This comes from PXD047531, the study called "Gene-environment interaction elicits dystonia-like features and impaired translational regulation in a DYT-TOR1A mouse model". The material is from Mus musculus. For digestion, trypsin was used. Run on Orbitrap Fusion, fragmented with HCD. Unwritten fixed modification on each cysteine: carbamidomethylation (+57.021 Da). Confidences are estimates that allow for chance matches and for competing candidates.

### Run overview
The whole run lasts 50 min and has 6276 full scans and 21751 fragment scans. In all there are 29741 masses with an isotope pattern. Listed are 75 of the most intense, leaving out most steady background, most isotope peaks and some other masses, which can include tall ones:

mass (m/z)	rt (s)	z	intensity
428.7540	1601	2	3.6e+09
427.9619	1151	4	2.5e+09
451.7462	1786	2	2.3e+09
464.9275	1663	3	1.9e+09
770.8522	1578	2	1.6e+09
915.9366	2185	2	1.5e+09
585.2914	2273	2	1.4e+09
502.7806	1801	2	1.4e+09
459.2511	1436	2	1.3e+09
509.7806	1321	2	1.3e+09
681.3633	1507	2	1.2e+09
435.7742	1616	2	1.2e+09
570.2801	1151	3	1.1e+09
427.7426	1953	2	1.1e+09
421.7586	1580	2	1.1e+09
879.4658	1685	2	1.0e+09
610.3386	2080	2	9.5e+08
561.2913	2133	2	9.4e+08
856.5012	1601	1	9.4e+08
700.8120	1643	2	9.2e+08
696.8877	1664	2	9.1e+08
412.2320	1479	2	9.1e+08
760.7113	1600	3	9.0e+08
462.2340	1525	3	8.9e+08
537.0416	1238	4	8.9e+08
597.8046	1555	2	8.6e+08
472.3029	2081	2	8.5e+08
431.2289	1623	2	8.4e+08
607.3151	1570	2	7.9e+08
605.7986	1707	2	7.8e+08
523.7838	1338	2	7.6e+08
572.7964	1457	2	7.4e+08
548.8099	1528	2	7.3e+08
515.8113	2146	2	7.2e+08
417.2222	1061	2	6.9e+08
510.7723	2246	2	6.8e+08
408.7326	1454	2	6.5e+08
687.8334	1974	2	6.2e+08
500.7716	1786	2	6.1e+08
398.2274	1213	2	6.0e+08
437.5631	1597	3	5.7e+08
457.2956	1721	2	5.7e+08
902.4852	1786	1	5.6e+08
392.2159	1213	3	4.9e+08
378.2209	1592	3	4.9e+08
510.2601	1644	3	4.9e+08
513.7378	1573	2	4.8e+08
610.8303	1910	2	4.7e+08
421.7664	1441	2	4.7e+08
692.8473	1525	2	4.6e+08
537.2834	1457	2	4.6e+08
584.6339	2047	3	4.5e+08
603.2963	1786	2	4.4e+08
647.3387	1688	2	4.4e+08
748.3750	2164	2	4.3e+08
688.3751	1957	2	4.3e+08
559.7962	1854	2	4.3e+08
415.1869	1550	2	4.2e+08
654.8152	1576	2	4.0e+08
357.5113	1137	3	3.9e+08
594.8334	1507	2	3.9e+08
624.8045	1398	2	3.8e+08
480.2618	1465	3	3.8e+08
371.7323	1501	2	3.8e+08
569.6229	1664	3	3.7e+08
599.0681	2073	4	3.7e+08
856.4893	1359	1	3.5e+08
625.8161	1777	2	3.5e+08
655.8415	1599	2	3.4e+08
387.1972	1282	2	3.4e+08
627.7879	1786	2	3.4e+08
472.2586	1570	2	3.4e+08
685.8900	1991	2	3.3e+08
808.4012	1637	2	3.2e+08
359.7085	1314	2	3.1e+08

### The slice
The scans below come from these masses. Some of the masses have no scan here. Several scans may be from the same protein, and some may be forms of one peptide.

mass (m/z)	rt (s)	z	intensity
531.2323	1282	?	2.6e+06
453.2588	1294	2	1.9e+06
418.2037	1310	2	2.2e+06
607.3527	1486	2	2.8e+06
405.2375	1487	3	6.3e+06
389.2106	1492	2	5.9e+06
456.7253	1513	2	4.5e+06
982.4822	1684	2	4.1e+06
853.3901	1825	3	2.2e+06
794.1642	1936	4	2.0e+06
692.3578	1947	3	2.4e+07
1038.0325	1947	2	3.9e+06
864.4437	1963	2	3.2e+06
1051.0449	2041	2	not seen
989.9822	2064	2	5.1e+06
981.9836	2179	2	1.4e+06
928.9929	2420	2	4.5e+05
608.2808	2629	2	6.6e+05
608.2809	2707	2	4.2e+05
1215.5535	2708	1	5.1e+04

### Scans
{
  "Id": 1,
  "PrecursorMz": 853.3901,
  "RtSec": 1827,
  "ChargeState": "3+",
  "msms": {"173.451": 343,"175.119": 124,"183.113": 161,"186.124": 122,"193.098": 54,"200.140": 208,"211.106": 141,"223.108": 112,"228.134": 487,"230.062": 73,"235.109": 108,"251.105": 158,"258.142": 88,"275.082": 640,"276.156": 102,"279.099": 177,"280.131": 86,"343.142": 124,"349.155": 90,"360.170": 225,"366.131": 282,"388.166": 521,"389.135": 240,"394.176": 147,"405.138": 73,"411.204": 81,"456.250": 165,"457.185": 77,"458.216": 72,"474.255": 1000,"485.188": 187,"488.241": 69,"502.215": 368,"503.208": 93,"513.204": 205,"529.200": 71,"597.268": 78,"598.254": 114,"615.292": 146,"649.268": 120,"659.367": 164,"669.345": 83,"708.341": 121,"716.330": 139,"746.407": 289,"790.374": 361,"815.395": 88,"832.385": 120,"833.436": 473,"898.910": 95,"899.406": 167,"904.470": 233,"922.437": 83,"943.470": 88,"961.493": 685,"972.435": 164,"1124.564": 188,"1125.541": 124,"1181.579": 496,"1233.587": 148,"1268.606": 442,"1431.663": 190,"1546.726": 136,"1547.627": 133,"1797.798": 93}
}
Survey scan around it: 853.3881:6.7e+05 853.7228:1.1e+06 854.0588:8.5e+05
Peptide call: INCNIFSYDYSGYGASSGKPTEK
Confidence in the match: high
Other possibilities: none found
Source protein: Alpha/beta hydrolase domain-containing protein 17B (Abhd17b, Q7M759)
Peak assignments: {"276.156": "y2+ +EK", "474.255": "y4+ +PT", "659.367": "y6+ +GK", "746.407": "y7+ +S", "833.436": "y8+ +S", "904.470": "y9+ +A", "961.493": "y10+ +G", "1124.564": "y11+ +Y", "1181.579": "y12+ +G", "1268.606": "y13+ +S", "1431.663": "y14+ +Y", "716.330": "y14++", "1546.726": "y15+ +D", "898.910": "y17++ +SY", "972.435": "y18++ +F", "228.134": "b2+ +IN", "388.166": "b3+ +C", "502.215": "b4+ +N", "615.292": "b5+ +I", "258.142": "y2-H2O+", "456.250": "y4-H2O+", "943.470": "y10-H2O+", "211.106": "b2-NH3+", "485.188": "b4-NH3+", "598.254": "b5-NH3+", "200.140": "a2+", "360.170": "a3+", "186.124": "internal GK", "235.109": "internal FS", "275.082": "internal NC", "279.099": "internal YD", "366.131": "internal SYD", "899.406": "y17++ M+1"}

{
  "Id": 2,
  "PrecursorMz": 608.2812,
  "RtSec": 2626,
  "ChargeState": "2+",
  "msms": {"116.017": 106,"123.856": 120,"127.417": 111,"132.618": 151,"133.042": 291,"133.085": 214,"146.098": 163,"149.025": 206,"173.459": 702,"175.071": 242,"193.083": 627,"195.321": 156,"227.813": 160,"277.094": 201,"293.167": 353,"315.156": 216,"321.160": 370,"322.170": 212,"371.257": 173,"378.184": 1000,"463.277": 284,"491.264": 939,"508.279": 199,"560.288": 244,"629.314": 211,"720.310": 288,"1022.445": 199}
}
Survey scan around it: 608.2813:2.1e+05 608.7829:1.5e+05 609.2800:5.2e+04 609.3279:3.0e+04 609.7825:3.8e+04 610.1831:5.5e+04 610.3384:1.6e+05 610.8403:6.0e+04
Peptide call: (+26)-FFGLCCLVSS
Confidence in the match: low
Other possibilities: none found
Source protein: Regulator of G-protein signaling 7-binding protein (Rgs7bp, Q8BQP9), if the peptide is right
Peak assignments: {"193.083": "y2+ +SS", "321.160": "b2+ +(+26)-FF", "378.184": "b3+ +G", "491.264": "b4+ +L", "175.071": "y2-H2O+", "146.098": "a1+", "293.167": "a2+", "133.042": "imm. C(cam)"}

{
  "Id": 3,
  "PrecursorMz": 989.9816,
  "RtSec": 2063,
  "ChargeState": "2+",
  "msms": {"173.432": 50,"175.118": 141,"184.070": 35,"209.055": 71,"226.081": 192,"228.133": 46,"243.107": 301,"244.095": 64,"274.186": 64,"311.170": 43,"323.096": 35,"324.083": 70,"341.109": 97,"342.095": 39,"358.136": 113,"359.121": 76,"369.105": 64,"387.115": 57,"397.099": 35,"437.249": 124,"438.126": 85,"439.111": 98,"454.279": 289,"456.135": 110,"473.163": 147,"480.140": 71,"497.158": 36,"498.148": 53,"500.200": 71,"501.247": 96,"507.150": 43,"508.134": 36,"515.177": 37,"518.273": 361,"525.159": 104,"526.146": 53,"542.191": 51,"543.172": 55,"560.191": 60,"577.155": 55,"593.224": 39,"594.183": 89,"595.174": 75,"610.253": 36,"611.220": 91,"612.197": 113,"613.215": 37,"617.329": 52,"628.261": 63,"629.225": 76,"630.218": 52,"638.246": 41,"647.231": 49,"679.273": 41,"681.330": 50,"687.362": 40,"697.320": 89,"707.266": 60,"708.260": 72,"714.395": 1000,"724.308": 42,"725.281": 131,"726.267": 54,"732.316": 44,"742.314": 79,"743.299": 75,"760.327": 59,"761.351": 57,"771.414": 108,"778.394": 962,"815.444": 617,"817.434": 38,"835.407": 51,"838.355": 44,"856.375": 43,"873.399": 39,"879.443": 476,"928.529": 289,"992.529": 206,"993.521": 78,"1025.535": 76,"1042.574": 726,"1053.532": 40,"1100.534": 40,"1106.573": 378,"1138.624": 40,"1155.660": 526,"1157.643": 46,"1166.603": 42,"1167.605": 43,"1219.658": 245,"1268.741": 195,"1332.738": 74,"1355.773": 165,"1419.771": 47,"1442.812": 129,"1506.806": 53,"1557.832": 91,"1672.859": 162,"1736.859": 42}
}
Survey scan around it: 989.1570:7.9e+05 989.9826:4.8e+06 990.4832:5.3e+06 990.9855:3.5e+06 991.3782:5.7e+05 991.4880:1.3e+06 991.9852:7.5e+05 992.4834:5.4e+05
Peptide call: NQDDSSLLNLTPYPM(ox)VR
Confidence in the match: high
Other possibilities: none found
Source protein: Regulator of G-protein signaling 7-binding protein (Rgs7bp, Q8BQP9)
Peak assignments: {"175.118": "y1+ +R", "274.186": "y2+ +V", "518.273": "y4+ +PM(ox)", "681.330": "y5+ +Y", "778.394": "y6+ +P", "879.443": "y7+ +T", "992.529": "y8+ +L", "1106.573": "y9+ +N", "1219.658": "y10+ +L", "1332.738": "y11+ +L", "1419.771": "y12+ +S", "1506.806": "y13+ +S", "1736.859": "y15+ +DD", "243.107": "b2+ +NQ", "358.136": "b3+ +D", "473.163": "b4+ +D", "560.191": "b5+ +S", "647.231": "b6+ +S", "873.399": "b8+ +LL", "1100.534": "b10+ +NL", "454.279": "y4-CH4SO+", "501.247": "y4-NH3+", "714.395": "y6-CH4SO+", "815.444": "y7-CH4SO+", "928.529": "y8-CH4SO+", "1042.574": "y9-CH4SO+", "1155.660": "y10-CH4SO+", "1268.741": "y11-CH4SO+", "1355.773": "y12-CH4SO+", "1442.812": "y13-CH4SO+", "1557.832": "y14-CH4SO+", "1672.859": "y15-CH4SO+", "226.081": "b2-NH3+", "341.109": "b3-NH3+", "456.135": "b4-NH3+", "542.191": "b5-H2O+", "543.172": "b5-NH3+", "629.225": "b6-H2O+", "742.314": "b7-H2O+", "743.299": "b7-NH3+", "856.375": "b8-NH3+", "359.121": "internal QDD"}

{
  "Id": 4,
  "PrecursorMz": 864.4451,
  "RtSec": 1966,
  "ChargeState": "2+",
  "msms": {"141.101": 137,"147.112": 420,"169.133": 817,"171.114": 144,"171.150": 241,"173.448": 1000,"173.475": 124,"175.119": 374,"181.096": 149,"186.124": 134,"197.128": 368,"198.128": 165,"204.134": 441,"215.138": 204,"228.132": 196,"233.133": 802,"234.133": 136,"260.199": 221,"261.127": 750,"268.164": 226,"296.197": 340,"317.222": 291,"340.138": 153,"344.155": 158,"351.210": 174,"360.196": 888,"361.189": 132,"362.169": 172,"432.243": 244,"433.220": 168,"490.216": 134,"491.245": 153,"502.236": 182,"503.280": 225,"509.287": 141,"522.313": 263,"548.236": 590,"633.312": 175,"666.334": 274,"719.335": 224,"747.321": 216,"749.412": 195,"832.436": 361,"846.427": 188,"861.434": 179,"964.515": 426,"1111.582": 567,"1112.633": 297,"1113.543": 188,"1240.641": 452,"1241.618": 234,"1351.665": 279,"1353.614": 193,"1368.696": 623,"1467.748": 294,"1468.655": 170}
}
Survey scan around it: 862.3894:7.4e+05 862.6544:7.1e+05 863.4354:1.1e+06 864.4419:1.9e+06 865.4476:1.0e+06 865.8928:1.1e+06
Peptide call: M(ox)LVQEFNTQVALYR
Confidence in the match: high
Other possibilities: none found
Source protein: Regulator of G-protein signaling 7-binding protein (Rgs7bp, Q8BQP9)
Peak assignments: {"175.119": "y1+ +R", "522.313": "y4+ +ALY", "964.515": "y8+", "1111.582": "y9+ +F", "1240.641": "y10+ +E", "1368.696": "y11+ +Q", "1467.748": "y12+ +V", "261.127": "b2+ +M(ox)L", "360.196": "b3+ +V", "1351.665": "y11-NH3+", "197.128": "b2-CH4SO+", "296.197": "b3-CH4SO+", "233.133": "a2+", "344.155": "internal NTQ"}

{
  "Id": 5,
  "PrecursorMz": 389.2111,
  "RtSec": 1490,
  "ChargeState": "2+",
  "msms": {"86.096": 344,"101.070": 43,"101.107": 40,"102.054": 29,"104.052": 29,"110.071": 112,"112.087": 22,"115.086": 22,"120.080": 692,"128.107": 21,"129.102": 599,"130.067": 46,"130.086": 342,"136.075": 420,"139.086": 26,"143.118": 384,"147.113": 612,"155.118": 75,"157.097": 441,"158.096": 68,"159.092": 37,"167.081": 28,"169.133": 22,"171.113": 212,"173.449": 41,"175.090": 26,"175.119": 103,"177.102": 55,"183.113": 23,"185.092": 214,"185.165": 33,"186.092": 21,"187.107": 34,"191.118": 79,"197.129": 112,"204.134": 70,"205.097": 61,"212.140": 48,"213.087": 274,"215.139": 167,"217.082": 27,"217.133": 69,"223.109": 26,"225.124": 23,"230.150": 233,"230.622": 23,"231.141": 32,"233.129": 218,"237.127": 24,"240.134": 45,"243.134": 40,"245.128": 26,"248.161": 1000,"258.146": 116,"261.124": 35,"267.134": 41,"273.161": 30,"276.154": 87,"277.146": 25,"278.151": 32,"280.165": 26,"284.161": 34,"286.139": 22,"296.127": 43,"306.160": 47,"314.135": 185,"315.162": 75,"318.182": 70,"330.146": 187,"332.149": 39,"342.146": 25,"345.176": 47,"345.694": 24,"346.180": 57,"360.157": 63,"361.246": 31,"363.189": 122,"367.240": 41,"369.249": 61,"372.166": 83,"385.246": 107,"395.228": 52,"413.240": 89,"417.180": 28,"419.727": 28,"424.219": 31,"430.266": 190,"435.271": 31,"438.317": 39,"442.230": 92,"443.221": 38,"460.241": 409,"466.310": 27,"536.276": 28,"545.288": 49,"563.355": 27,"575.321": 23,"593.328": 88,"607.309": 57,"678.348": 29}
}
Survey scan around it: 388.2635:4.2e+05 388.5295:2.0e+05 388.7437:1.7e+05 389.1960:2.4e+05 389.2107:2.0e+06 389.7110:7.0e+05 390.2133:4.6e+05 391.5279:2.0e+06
Peptide call: VAFPDTK
Confidence in the match: high
Other possibilities: none found
Source protein: Alpha/beta hydrolase domain-containing protein 17B (Abhd17b, Q7M759) (or a close relative)
Peak assignments: {"147.113": "y1+ +K", "248.161": "y2+ +T", "363.189": "y3+ +D", "460.241": "y4+ +P", "230.622": "y4++", "607.309": "y5+ +F", "678.348": "y6+ +A", "171.113": "b2+ +VA", "318.182": "b3+ +F", "129.102": "y1-H2O+", "130.086": "y1-NH3+", "230.150": "y2-H2O+", "345.176": "y3-H2O+", "442.230": "y4-H2O+", "143.118": "a2+", "296.127": "internal PDT-H2O", "314.135": "internal PDT", "360.157": "internal FPD", "101.107": "imm. K", "120.080": "imm. F"}

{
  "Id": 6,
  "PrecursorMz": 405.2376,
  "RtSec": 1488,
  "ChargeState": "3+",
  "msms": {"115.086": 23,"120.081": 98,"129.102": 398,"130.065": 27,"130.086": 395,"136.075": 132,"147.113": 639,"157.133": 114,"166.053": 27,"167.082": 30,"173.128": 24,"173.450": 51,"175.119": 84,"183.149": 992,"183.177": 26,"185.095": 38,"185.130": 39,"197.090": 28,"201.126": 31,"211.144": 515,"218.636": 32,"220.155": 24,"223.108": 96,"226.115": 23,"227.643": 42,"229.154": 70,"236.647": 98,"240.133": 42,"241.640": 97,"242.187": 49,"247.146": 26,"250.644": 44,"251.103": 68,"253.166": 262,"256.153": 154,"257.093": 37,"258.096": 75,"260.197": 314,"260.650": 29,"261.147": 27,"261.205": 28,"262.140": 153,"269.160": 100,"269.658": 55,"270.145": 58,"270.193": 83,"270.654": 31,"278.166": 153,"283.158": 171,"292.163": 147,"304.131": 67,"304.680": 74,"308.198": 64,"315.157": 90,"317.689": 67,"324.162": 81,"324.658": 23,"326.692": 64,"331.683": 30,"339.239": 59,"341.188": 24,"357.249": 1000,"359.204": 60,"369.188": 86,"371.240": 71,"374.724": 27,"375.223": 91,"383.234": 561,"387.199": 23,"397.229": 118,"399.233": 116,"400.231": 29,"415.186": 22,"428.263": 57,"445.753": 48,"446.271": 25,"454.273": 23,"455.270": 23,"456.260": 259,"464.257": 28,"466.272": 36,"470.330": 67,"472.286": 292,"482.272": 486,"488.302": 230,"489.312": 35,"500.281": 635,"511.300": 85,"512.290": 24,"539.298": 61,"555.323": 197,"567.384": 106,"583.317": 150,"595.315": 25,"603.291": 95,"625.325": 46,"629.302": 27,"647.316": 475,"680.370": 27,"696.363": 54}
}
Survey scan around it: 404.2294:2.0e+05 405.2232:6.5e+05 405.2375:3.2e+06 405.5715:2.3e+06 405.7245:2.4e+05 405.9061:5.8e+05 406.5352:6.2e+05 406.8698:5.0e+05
Peptide call: LRETM(ox)PLPLK
Confidence in the match: high
Other possibilities: none found
Source protein: Regulator of G-protein signaling 7-binding protein (Rgs7bp, Q8BQP9)
Peak assignments: {"147.113": "y1+ +K", "260.197": "y2+ +L", "357.249": "y3+ +P", "470.330": "y4+ +L", "567.384": "y5+ +P", "270.193": "b2+ +LR", "399.233": "b3+ +E", "500.281": "b4+ +T", "250.644": "b4++", "647.316": "b5+ +M(ox)", "324.162": "b5++", "129.102": "y1-H2O+", "130.086": "y1-NH3+", "242.187": "y2-H2O+", "339.239": "y3-H2O+", "253.166": "b2-NH3+", "482.272": "b4-H2O+", "241.640": "b4-H2O++", "583.317": "b5-CH4SO+", "629.302": "b5-H2O+", "315.157": "b5-H2O++", "680.370": "b6-CH4SO+", "371.240": "a3+", "472.286": "a4+", "308.198": "internal PLP", "369.188": "internal RET-H2O", "387.199": "internal RET"}

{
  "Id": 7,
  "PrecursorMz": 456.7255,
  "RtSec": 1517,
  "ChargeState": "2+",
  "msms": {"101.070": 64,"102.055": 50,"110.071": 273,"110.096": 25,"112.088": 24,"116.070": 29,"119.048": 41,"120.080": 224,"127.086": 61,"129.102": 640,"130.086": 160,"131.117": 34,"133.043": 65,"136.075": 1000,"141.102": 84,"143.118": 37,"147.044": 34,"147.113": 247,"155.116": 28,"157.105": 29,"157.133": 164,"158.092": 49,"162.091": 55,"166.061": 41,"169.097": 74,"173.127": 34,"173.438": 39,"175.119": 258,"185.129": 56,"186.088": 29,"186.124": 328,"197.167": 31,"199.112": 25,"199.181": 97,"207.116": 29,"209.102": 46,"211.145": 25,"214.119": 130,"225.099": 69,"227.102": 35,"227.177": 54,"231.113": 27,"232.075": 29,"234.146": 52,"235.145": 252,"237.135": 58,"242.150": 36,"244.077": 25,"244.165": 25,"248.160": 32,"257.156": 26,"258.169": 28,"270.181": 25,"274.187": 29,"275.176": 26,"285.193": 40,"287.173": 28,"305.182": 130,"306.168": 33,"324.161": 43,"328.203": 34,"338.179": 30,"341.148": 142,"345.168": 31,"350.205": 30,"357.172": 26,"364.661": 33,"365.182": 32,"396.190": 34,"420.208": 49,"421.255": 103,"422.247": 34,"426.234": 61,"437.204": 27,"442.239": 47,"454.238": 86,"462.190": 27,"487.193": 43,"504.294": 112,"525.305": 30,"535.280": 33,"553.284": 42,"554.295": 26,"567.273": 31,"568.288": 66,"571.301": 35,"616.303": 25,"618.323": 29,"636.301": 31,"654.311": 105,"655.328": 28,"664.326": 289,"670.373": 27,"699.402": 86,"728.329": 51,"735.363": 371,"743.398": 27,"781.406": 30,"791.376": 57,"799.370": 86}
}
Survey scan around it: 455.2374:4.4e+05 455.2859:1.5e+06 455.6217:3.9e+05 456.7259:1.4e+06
Peptide call: IACM(ox)FVR
Confidence in the match: fairly high
Other possibilities: none found
Source protein: Alpha/beta hydrolase domain-containing protein 17B (Abhd17b, Q7M759)
Peak assignments: {"175.119": "y1+ +R", "274.187": "y2+ +V", "421.255": "y3+ +F", "568.288": "y4+ +M(ox)", "728.329": "y5+ +C", "364.661": "y5++", "799.370": "y6+ +A", "185.129": "b2+ +IA", "158.092": "y1-NH3+", "257.156": "y2-NH3+", "504.294": "y4-CH4SO+", "664.326": "y5-CH4SO+", "735.363": "y6-CH4SO+", "157.133": "a2+", "112.088": "imm. R-NH3", "120.080": "imm. F", "133.043": "imm. C(cam)"}

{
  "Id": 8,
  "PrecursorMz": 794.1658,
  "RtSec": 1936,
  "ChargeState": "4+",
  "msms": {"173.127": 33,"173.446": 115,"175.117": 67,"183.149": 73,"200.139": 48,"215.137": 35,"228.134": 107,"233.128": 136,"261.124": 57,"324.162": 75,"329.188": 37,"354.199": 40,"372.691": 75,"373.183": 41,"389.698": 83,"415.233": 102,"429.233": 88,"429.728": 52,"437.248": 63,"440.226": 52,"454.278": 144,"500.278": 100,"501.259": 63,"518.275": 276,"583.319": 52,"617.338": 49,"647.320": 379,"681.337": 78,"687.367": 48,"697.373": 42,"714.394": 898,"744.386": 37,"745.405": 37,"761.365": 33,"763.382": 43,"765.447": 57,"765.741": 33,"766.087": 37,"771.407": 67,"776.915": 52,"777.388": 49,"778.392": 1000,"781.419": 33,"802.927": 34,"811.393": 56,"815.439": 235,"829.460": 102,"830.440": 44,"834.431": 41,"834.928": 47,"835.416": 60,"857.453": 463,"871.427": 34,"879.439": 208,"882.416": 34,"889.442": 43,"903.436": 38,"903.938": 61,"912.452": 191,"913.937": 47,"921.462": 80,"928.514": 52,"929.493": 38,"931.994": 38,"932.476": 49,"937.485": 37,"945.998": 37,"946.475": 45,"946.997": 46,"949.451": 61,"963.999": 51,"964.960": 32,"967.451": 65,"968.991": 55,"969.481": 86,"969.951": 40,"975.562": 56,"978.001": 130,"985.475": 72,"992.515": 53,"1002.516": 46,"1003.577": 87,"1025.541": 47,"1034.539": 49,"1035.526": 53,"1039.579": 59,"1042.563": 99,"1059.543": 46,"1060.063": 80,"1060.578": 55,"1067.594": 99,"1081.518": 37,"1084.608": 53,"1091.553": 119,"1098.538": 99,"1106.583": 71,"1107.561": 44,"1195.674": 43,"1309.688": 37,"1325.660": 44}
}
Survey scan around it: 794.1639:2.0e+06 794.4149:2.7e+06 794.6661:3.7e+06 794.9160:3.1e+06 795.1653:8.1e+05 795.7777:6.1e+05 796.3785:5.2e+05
Compared with scan 3, the neutral mass is about 1194.69 Da heavier. Recurring here: that scan's y1+, y4+, y5+, y6+, y7+, y8+ and y9+.
Peptide call: LRETM(ox)PLPLKNQDDSSLLNLTPYPM(ox)VR
Confidence in the match: high
Other possibilities: none found
Source protein: Regulator of G-protein signaling 7-binding protein (Rgs7bp, Q8BQP9)
Peak assignments: {"175.117": "y1+ +R", "518.275": "y4+ +PM(ox)V", "681.337": "y5+ +Y", "778.392": "y6+ +P", "389.698": "y6++", "879.439": "y7+ +T", "440.226": "y7++", "992.515": "y8+ +L", "1106.583": "y9+ +N", "500.278": "b4+", "647.320": "b5+ +M(ox)", "324.162": "b5++", "744.386": "b6+ +P", "372.691": "b6++", "857.453": "b7+ +L", "429.233": "b7++", "1067.594": "b9+ +PL", "1195.674": "b10+ +K", "437.248": "b11+++ +N", "776.915": "b13++ +QD", "834.431": "b14++ +D", "921.462": "b16++ +SS", "978.001": "b17++ +L", "1034.539": "b18++ +L", "1091.553": "b19++ +N", "765.741": "b20+++ +L", "454.278": "y4-CH4SO+", "617.338": "y5-CH4SO+", "714.394": "y6-CH4SO+", "761.365": "y6-NH3+", "815.439": "y7-CH4SO+", "1042.563": "y9-CH4SO+", "583.319": "b5-CH4SO+", "937.485": "b8-NH3+", "912.452": "b16-H2O++", "968.991": "b17-H2O++", "969.481": "b17-NH3++", "1025.541": "b18-H2O++", "829.460": "a7+", "200.139": "internal LN-CO", "215.137": "internal LT", "228.134": "internal LN", "233.128": "internal PY-CO", "261.124": "internal PY", "834.928": "b14++ M+1"}

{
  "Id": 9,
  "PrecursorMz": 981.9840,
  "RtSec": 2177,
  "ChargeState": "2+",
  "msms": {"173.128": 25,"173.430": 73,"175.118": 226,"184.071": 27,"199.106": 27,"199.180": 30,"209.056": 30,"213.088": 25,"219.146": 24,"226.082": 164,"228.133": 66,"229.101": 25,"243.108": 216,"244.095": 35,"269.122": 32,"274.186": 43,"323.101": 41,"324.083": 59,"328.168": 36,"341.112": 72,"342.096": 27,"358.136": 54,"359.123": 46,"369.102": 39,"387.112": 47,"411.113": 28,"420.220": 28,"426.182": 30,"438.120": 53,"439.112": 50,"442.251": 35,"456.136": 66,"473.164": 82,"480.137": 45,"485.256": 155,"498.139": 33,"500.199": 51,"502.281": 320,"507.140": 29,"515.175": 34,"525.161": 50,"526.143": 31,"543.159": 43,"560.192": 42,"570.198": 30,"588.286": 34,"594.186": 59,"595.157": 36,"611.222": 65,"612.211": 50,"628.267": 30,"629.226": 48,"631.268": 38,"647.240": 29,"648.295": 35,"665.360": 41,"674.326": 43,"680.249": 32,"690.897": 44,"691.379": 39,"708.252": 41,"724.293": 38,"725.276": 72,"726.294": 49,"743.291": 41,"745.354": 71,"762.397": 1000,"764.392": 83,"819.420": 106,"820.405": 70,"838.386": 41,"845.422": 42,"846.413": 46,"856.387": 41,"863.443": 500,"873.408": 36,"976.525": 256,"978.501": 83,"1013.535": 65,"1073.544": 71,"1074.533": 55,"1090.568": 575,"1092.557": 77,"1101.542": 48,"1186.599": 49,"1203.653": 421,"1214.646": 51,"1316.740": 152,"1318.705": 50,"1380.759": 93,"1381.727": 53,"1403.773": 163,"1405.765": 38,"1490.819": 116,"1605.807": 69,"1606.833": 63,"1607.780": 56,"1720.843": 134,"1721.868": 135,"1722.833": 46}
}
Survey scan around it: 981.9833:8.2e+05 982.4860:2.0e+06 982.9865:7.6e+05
Compared with scan 3, the neutral mass is about 16.00 Da lighter. Recurring here: that scan's b2+, b3+, b4+, b5+, b8+, y1+ and y2+. Moved by the same mass: scan 3's y4+ to 502.281, y6+ to 762.397, y7+ to 863.443, y8+ to 976.525, y9+ to 1090.568.
Peptide call: NQDDSSLLNLTPYPMVR
Confidence in the match: high
Other possibilities: none found
Source protein: Regulator of G-protein signaling 7-binding protein (Rgs7bp, Q8BQP9)
Peak assignments: {"175.118": "y1+ +R", "274.186": "y2+ +V", "502.281": "y4+ +PM", "762.397": "y6+ +PY", "863.443": "y7+ +T", "976.525": "y8+ +L", "1090.568": "y9+ +N", "1203.653": "y10+ +L", "1316.740": "y11+ +L", "1403.773": "y12+ +S", "1490.819": "y13+ +S", "1605.807": "y14+ +D", "1720.843": "y15+ +D", "243.108": "b2+ +NQ", "358.136": "b3+ +D", "473.164": "b4+ +D", "560.192": "b5+ +S", "873.408": "b8+ +SLL", "485.256": "y4-NH3+", "845.422": "y7-H2O+", "846.413": "y7-NH3+", "1073.544": "y9-NH3+", "226.082": "b2-NH3+", "341.112": "b3-NH3+", "456.136": "b4-NH3+", "543.159": "b5-NH3+", "629.226": "b6-H2O+", "743.291": "b7-NH3+", "199.106": "internal TP", "228.133": "internal LN", "229.101": "internal PM", "328.168": "internal PMV", "588.286": "internal PYPMV"}

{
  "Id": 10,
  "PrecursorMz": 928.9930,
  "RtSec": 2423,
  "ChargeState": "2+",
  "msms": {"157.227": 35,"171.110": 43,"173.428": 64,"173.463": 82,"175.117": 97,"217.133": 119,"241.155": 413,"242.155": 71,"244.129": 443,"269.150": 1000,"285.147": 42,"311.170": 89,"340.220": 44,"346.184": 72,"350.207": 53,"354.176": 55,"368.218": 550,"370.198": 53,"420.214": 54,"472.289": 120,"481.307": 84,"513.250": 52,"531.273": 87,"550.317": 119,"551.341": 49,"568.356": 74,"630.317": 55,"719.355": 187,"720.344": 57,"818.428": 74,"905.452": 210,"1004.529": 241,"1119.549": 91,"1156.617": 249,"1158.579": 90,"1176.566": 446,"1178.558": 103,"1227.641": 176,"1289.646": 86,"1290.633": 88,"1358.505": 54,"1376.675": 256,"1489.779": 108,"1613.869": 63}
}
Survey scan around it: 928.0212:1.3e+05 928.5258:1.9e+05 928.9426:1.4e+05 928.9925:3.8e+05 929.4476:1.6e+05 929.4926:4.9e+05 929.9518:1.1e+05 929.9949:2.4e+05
Peptide call: (+26)-ELVISIGDVSVSCPSLR
Confidence in the match: fairly high
Other possibilities: none found
Source protein: Regulator of G-protein signaling 7-binding protein (Rgs7bp, Q8BQP9)
Peak assignments: {"175.117": "y1+ +R", "472.289": "y4+ +PSL", "719.355": "y6+ +SC", "818.428": "y7+ +V", "905.452": "y8+ +S", "1004.529": "y9+ +V", "1119.549": "y10+ +D", "1176.566": "y11+ +G", "1289.646": "y12+ +I", "1376.675": "y13+ +S", "1489.779": "y14+ +I", "269.150": "b2+ +(+26)-EL", "368.218": "b3+ +V", "481.307": "b4+ +I", "1158.579": "y11-H2O+", "350.207": "b3-H2O+", "550.317": "b5-H2O+", "241.155": "a2+", "340.220": "a3+"}

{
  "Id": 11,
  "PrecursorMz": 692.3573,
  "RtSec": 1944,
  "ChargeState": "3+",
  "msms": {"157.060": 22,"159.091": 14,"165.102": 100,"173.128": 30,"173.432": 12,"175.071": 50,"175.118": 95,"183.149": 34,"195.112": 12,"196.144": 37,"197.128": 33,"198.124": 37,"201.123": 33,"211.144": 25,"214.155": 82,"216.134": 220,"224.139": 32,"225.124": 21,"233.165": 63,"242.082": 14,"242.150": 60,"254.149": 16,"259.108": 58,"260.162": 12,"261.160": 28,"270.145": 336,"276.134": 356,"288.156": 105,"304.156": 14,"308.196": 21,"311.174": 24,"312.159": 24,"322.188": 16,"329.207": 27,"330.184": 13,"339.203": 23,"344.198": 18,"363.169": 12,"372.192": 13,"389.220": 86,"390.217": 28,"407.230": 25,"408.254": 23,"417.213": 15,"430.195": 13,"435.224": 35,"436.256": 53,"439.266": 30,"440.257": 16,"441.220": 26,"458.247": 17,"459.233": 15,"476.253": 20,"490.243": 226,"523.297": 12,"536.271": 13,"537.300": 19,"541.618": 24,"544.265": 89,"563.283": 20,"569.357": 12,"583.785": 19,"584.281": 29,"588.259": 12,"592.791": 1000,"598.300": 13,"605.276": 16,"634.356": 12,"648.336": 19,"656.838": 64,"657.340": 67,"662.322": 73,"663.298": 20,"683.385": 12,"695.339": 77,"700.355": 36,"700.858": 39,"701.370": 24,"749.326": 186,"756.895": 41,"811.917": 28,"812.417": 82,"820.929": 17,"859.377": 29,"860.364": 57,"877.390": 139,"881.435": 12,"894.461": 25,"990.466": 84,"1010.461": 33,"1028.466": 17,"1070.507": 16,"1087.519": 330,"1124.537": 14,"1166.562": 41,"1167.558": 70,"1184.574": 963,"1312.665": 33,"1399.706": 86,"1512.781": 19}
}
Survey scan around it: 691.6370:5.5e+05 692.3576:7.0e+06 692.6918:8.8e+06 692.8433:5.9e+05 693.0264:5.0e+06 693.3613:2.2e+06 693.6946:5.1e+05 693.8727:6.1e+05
Peptide call: SSIFQISKPPLQSGDWER
Confidence in the match: high
Other possibilities: none found
Source protein: Regulator of G-protein signaling 7-binding protein (Rgs7bp, Q8BQP9)
Peak assignments: {"175.118": "y1+ +R", "490.243": "y3+ +WE", "605.276": "y4+ +D", "749.326": "y6+ +SG", "877.390": "y7+ +Q", "990.466": "y8+ +L", "1087.519": "y9+ +P", "544.265": "y9++", "1184.574": "y10+ +P", "592.791": "y10++", "1312.665": "y11+ +K", "656.838": "y11++", "1399.706": "y12+ +S", "700.355": "y12++", "1512.781": "y13+ +I", "756.895": "y13++", "820.929": "y14++ +Q", "894.461": "y15++ +F", "175.071": "b2+ +SS", "288.156": "b3+ +I", "435.224": "b4+ +F", "563.283": "b5+ +Q", "859.377": "y7-H2O+", "860.364": "y7-NH3+", "430.195": "y7-H2O++", "1070.507": "y9-NH3+", "1166.562": "y10-H2O+", "1167.558": "y10-NH3+", "583.785": "y10-H2O++", "584.281": "y10-NH3++", "811.917": "y14-H2O++", "812.417": "y14-NH3++", "157.060": "b2-H2O+", "270.145": "b3-H2O+", "417.213": "b4-H2O+", "260.162": "a3+", "407.230": "a4+", "173.128": "internal SI-CO", "183.149": "internal PL-CO", "195.112": "internal PP", "198.124": "internal SK-H2O", "201.123": "internal SI", "211.144": "internal PL", "214.155": "internal QI-CO", "216.134": "internal SK", "233.165": "internal IF-CO", "242.150": "internal QI", "261.160": "internal IF", "276.134": "internal FQ", "308.196": "internal PPL", "339.203": "internal PLQ", "389.220": "internal IFQ", "436.256": "internal PPLQ", "476.253": "internal SIFQ", "159.091": "imm. W", "657.340": "y11++ M+1", "700.858": "y12++ M+1"}

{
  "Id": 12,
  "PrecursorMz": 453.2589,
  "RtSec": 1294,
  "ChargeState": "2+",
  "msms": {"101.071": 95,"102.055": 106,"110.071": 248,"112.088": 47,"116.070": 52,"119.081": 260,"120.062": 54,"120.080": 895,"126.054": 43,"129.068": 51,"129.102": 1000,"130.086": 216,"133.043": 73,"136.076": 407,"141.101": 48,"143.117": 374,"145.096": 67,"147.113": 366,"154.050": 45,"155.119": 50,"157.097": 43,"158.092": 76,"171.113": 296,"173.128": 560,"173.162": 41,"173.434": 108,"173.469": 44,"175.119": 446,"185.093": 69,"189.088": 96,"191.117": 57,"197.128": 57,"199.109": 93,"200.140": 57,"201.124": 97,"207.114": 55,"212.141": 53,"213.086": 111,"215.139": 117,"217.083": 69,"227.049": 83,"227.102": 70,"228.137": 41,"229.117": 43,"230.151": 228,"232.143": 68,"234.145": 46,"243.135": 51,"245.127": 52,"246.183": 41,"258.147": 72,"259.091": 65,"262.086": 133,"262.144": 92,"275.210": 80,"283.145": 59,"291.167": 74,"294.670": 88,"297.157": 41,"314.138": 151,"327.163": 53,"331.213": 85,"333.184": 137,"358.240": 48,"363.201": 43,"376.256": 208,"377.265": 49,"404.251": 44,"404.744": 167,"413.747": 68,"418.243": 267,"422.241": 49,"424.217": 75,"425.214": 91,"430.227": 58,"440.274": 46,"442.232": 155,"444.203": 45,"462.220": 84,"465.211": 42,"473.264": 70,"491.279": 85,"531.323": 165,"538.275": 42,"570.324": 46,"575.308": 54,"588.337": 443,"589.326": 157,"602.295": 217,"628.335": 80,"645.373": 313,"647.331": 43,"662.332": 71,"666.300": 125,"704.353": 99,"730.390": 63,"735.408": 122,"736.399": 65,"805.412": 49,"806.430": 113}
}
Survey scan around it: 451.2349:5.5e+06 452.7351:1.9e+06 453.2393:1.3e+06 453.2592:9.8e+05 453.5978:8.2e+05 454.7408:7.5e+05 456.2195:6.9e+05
Compared with scan 5, this peptide measures about 128.10 Da heavier. Shared peaks include scan 5's b2+ and y1+. Shifted by that mass, divided by the ion's charge: that scan's y2+ to 376.256 (y3+ here), y3+ to 491.279 (y4+ here), y4+ to 588.337 (y5+ here), y4++ to 294.670 (y5++ here), y5+ to 735.408 (y6+ here).
Peptide call: VAFPDTKK
Confidence in the match: high
Other possibilities: none found
Source protein: Alpha/beta hydrolase domain-containing protein 17B (Abhd17b, Q7M759) (or a close relative)
Peak assignments: {"147.113": "y1+ +K", "275.210": "y2+ +K", "376.256": "y3+ +T", "491.279": "y4+ +D", "588.337": "y5+ +P", "294.670": "y5++", "735.408": "y6+ +F", "806.430": "y7+ +A", "171.113": "b2+ +VA", "129.102": "y1-H2O+", "130.086": "y1-NH3+", "358.240": "y3-H2O+", "473.264": "y4-H2O+", "570.324": "y5-H2O+", "143.117": "a2+", "442.232": "internal PDTK", "120.080": "imm. F"}

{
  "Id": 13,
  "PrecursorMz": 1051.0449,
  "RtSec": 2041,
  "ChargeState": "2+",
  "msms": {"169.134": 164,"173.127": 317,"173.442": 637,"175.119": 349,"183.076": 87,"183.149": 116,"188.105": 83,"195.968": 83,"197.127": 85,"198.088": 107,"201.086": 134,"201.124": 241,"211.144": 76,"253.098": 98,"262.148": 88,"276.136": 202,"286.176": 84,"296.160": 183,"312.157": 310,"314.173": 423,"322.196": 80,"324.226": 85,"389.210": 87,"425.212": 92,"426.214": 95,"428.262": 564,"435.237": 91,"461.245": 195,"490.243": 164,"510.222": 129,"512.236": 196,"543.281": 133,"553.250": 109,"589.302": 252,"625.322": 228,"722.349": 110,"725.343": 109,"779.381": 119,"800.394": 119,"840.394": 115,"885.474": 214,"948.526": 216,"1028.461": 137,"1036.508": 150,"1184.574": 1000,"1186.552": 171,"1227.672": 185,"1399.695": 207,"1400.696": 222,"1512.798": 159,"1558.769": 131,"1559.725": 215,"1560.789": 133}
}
Peptide call: (+26)-SSIFQISKPPLQSGDWER
Confidence in the match: low
Other possibilities: none found
Source protein: Regulator of G-protein signaling 7-binding protein (Rgs7bp, Q8BQP9), if the peptide is right
Peak assignments: {"175.119": "y1+ +R", "490.243": "y3+ +WE", "1184.574": "y10+", "1399.695": "y12+ +SK", "1512.798": "y13+ +I", "201.086": "b2+ +(+26)-SS", "314.173": "b3+ +I", "461.245": "b4+ +F", "589.302": "b5+ +Q", "183.076": "b2-H2O+", "296.160": "b3-H2O+", "286.176": "a3+", "1400.696": "y12+ M+1"}

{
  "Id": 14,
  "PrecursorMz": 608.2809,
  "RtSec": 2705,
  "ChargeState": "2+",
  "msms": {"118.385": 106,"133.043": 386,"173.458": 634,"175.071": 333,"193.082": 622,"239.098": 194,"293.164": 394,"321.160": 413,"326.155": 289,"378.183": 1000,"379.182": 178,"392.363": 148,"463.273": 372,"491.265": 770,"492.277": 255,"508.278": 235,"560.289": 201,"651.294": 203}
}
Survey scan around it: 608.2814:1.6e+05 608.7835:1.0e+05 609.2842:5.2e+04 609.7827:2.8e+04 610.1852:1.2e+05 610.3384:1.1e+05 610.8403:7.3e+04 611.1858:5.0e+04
Peptide call: (+26)-FFGLCCLVSS
Confidence in the match: fairly high
Other possibilities: none found
Source protein: Regulator of G-protein signaling 7-binding protein (Rgs7bp, Q8BQP9)
Peak assignments: {"193.082": "y2+ +SS", "321.160": "b2+ +(+26)-FF", "378.183": "b3+ +G", "491.265": "b4+ +L", "651.294": "b5+ +C", "175.071": "y2-H2O+", "293.164": "a2+", "463.273": "a4+", "133.043": "imm. C(cam)"}

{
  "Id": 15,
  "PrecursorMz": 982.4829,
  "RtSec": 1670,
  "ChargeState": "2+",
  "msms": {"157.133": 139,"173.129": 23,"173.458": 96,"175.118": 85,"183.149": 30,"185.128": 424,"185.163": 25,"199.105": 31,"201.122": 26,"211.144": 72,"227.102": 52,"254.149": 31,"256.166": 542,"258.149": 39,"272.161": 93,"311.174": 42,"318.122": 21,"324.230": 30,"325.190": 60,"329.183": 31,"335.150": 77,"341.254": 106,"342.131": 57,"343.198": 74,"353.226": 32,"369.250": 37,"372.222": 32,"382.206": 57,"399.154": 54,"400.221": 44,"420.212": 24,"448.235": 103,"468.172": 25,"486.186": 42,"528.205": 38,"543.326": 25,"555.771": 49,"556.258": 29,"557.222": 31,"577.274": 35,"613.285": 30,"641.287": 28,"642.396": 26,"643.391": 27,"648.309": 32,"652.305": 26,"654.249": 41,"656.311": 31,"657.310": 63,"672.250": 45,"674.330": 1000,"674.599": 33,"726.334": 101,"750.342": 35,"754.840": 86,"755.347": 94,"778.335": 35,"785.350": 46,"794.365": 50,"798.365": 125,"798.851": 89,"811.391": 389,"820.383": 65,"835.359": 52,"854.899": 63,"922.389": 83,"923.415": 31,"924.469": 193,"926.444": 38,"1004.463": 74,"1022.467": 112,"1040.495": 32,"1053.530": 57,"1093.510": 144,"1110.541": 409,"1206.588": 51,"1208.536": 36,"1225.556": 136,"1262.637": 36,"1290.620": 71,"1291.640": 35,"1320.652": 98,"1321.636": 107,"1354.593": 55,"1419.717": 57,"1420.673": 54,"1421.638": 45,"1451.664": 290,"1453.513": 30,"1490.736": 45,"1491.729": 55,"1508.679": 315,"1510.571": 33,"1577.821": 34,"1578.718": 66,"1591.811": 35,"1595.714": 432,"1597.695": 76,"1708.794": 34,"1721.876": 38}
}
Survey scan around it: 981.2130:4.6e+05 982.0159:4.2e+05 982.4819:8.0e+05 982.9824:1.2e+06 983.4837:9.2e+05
Peptide call: LAAISGPEDGEIHPEICR
Confidence in the match: high
Other possibilities: none found
Source protein: Regulator of G-protein signaling 7-binding protein (Rgs7bp, Q8BQP9)
Peak assignments: {"175.118": "y1+ +R", "335.150": "y2+ +C", "448.235": "y3+ +I", "577.274": "y4+ +E", "674.330": "y5+ +P", "811.391": "y6+ +H", "924.469": "y7+ +I", "1053.530": "y8+ +E", "1110.541": "y9+ +G", "555.771": "y9++", "1225.556": "y10+ +D", "613.285": "y10++", "1354.593": "y11+ +E", "1451.664": "y12+ +P", "726.334": "y12++", "1508.679": "y13+ +G", "754.840": "y13++", "1595.714": "y14+ +S", "798.365": "y14++", "1708.794": "y15+ +I", "854.899": "y15++", "185.128": "b2+ +LA", "256.166": "b3+ +A", "369.250": "b4+ +I", "1040.495": "b11+", "1290.620": "b13+ +IH", "318.122": "y2-NH3+", "656.311": "y5-H2O+", "657.310": "y5-NH3+", "794.365": "y6-NH3+", "1093.510": "y9-NH3+", "1208.536": "y10-NH3+", "1022.467": "b11-H2O+", "157.133": "a2+", "341.254": "a4+", "1262.637": "a13+", "173.129": "internal IS-CO", "201.122": "internal IS", "227.102": "internal PE", "254.149": "internal AIS-H2O", "272.161": "internal AIS", "329.183": "internal AISG", "342.131": "internal PED", "343.198": "internal AAIS", "399.154": "internal GPED", "755.347": "y13++ M+1"}

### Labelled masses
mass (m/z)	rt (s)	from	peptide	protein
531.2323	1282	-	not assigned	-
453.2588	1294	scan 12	VAFPDTKK	Abhd17b (or a close relative)
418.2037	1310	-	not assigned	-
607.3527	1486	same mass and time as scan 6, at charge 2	LRETM(ox)PLPLK	Rgs7bp
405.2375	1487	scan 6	LRETM(ox)PLPLK	Rgs7bp
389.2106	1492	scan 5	VAFPDTK	Abhd17b (or a close relative)
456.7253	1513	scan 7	IACM(ox)FVR	Abhd17b
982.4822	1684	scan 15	LAAISGPEDGEIHPEICR	Rgs7bp
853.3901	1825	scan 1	INCNIFSYDYSGYGASSGKPTEK	Abhd17b
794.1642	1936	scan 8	LRETM(ox)PLPLKNQDDSSLLNLTPYPM(ox)VR	Rgs7bp
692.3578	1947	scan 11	SSIFQISKPPLQSGDWER	Rgs7bp
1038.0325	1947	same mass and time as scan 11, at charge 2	SSIFQISKPPLQSGDWER	Rgs7bp
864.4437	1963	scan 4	M(ox)LVQEFNTQVALYR	Rgs7bp
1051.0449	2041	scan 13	(+26)-SSIFQISKPPLQSGDWER (only a guess)	Rgs7bp, if the peptide is right
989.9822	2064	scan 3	NQDDSSLLNLTPYPM(ox)VR	Rgs7bp
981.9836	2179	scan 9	NQDDSSLLNLTPYPMVR	Rgs7bp
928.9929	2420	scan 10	(+26)-ELVISIGDVSVSCPSLR	Rgs7bp
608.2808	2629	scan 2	(+26)-FFGLCCLVSS (only a guess)	Rgs7bp, if the peptide is right
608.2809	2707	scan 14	(+26)-FFGLCCLVSS	Rgs7bp
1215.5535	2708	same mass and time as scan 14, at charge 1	(+26)-FFGLCCLVSS	Rgs7bp

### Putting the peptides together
- Scans 1, 5, 7 and 12: 4 peptides of Alpha/beta hydrolase domain-containing protein 17B (Abhd17b, Q7M759). These scans cover residues 79-85, 118-140 and 200-207 of its 288 residues. 2 of the peptides could also come from a close relative.
- Scans 3, 4, 6, 8, 9, 10, 11, 14 and 15: 8 peptides of Regulator of G-protein signaling 7-binding protein (Rgs7bp, Q8BQP9). These scans cover residues 18-35, 55-85, 106-123, 216-242 and 248-257 of its 257 residues. Scans 2 and 13 may belong here too.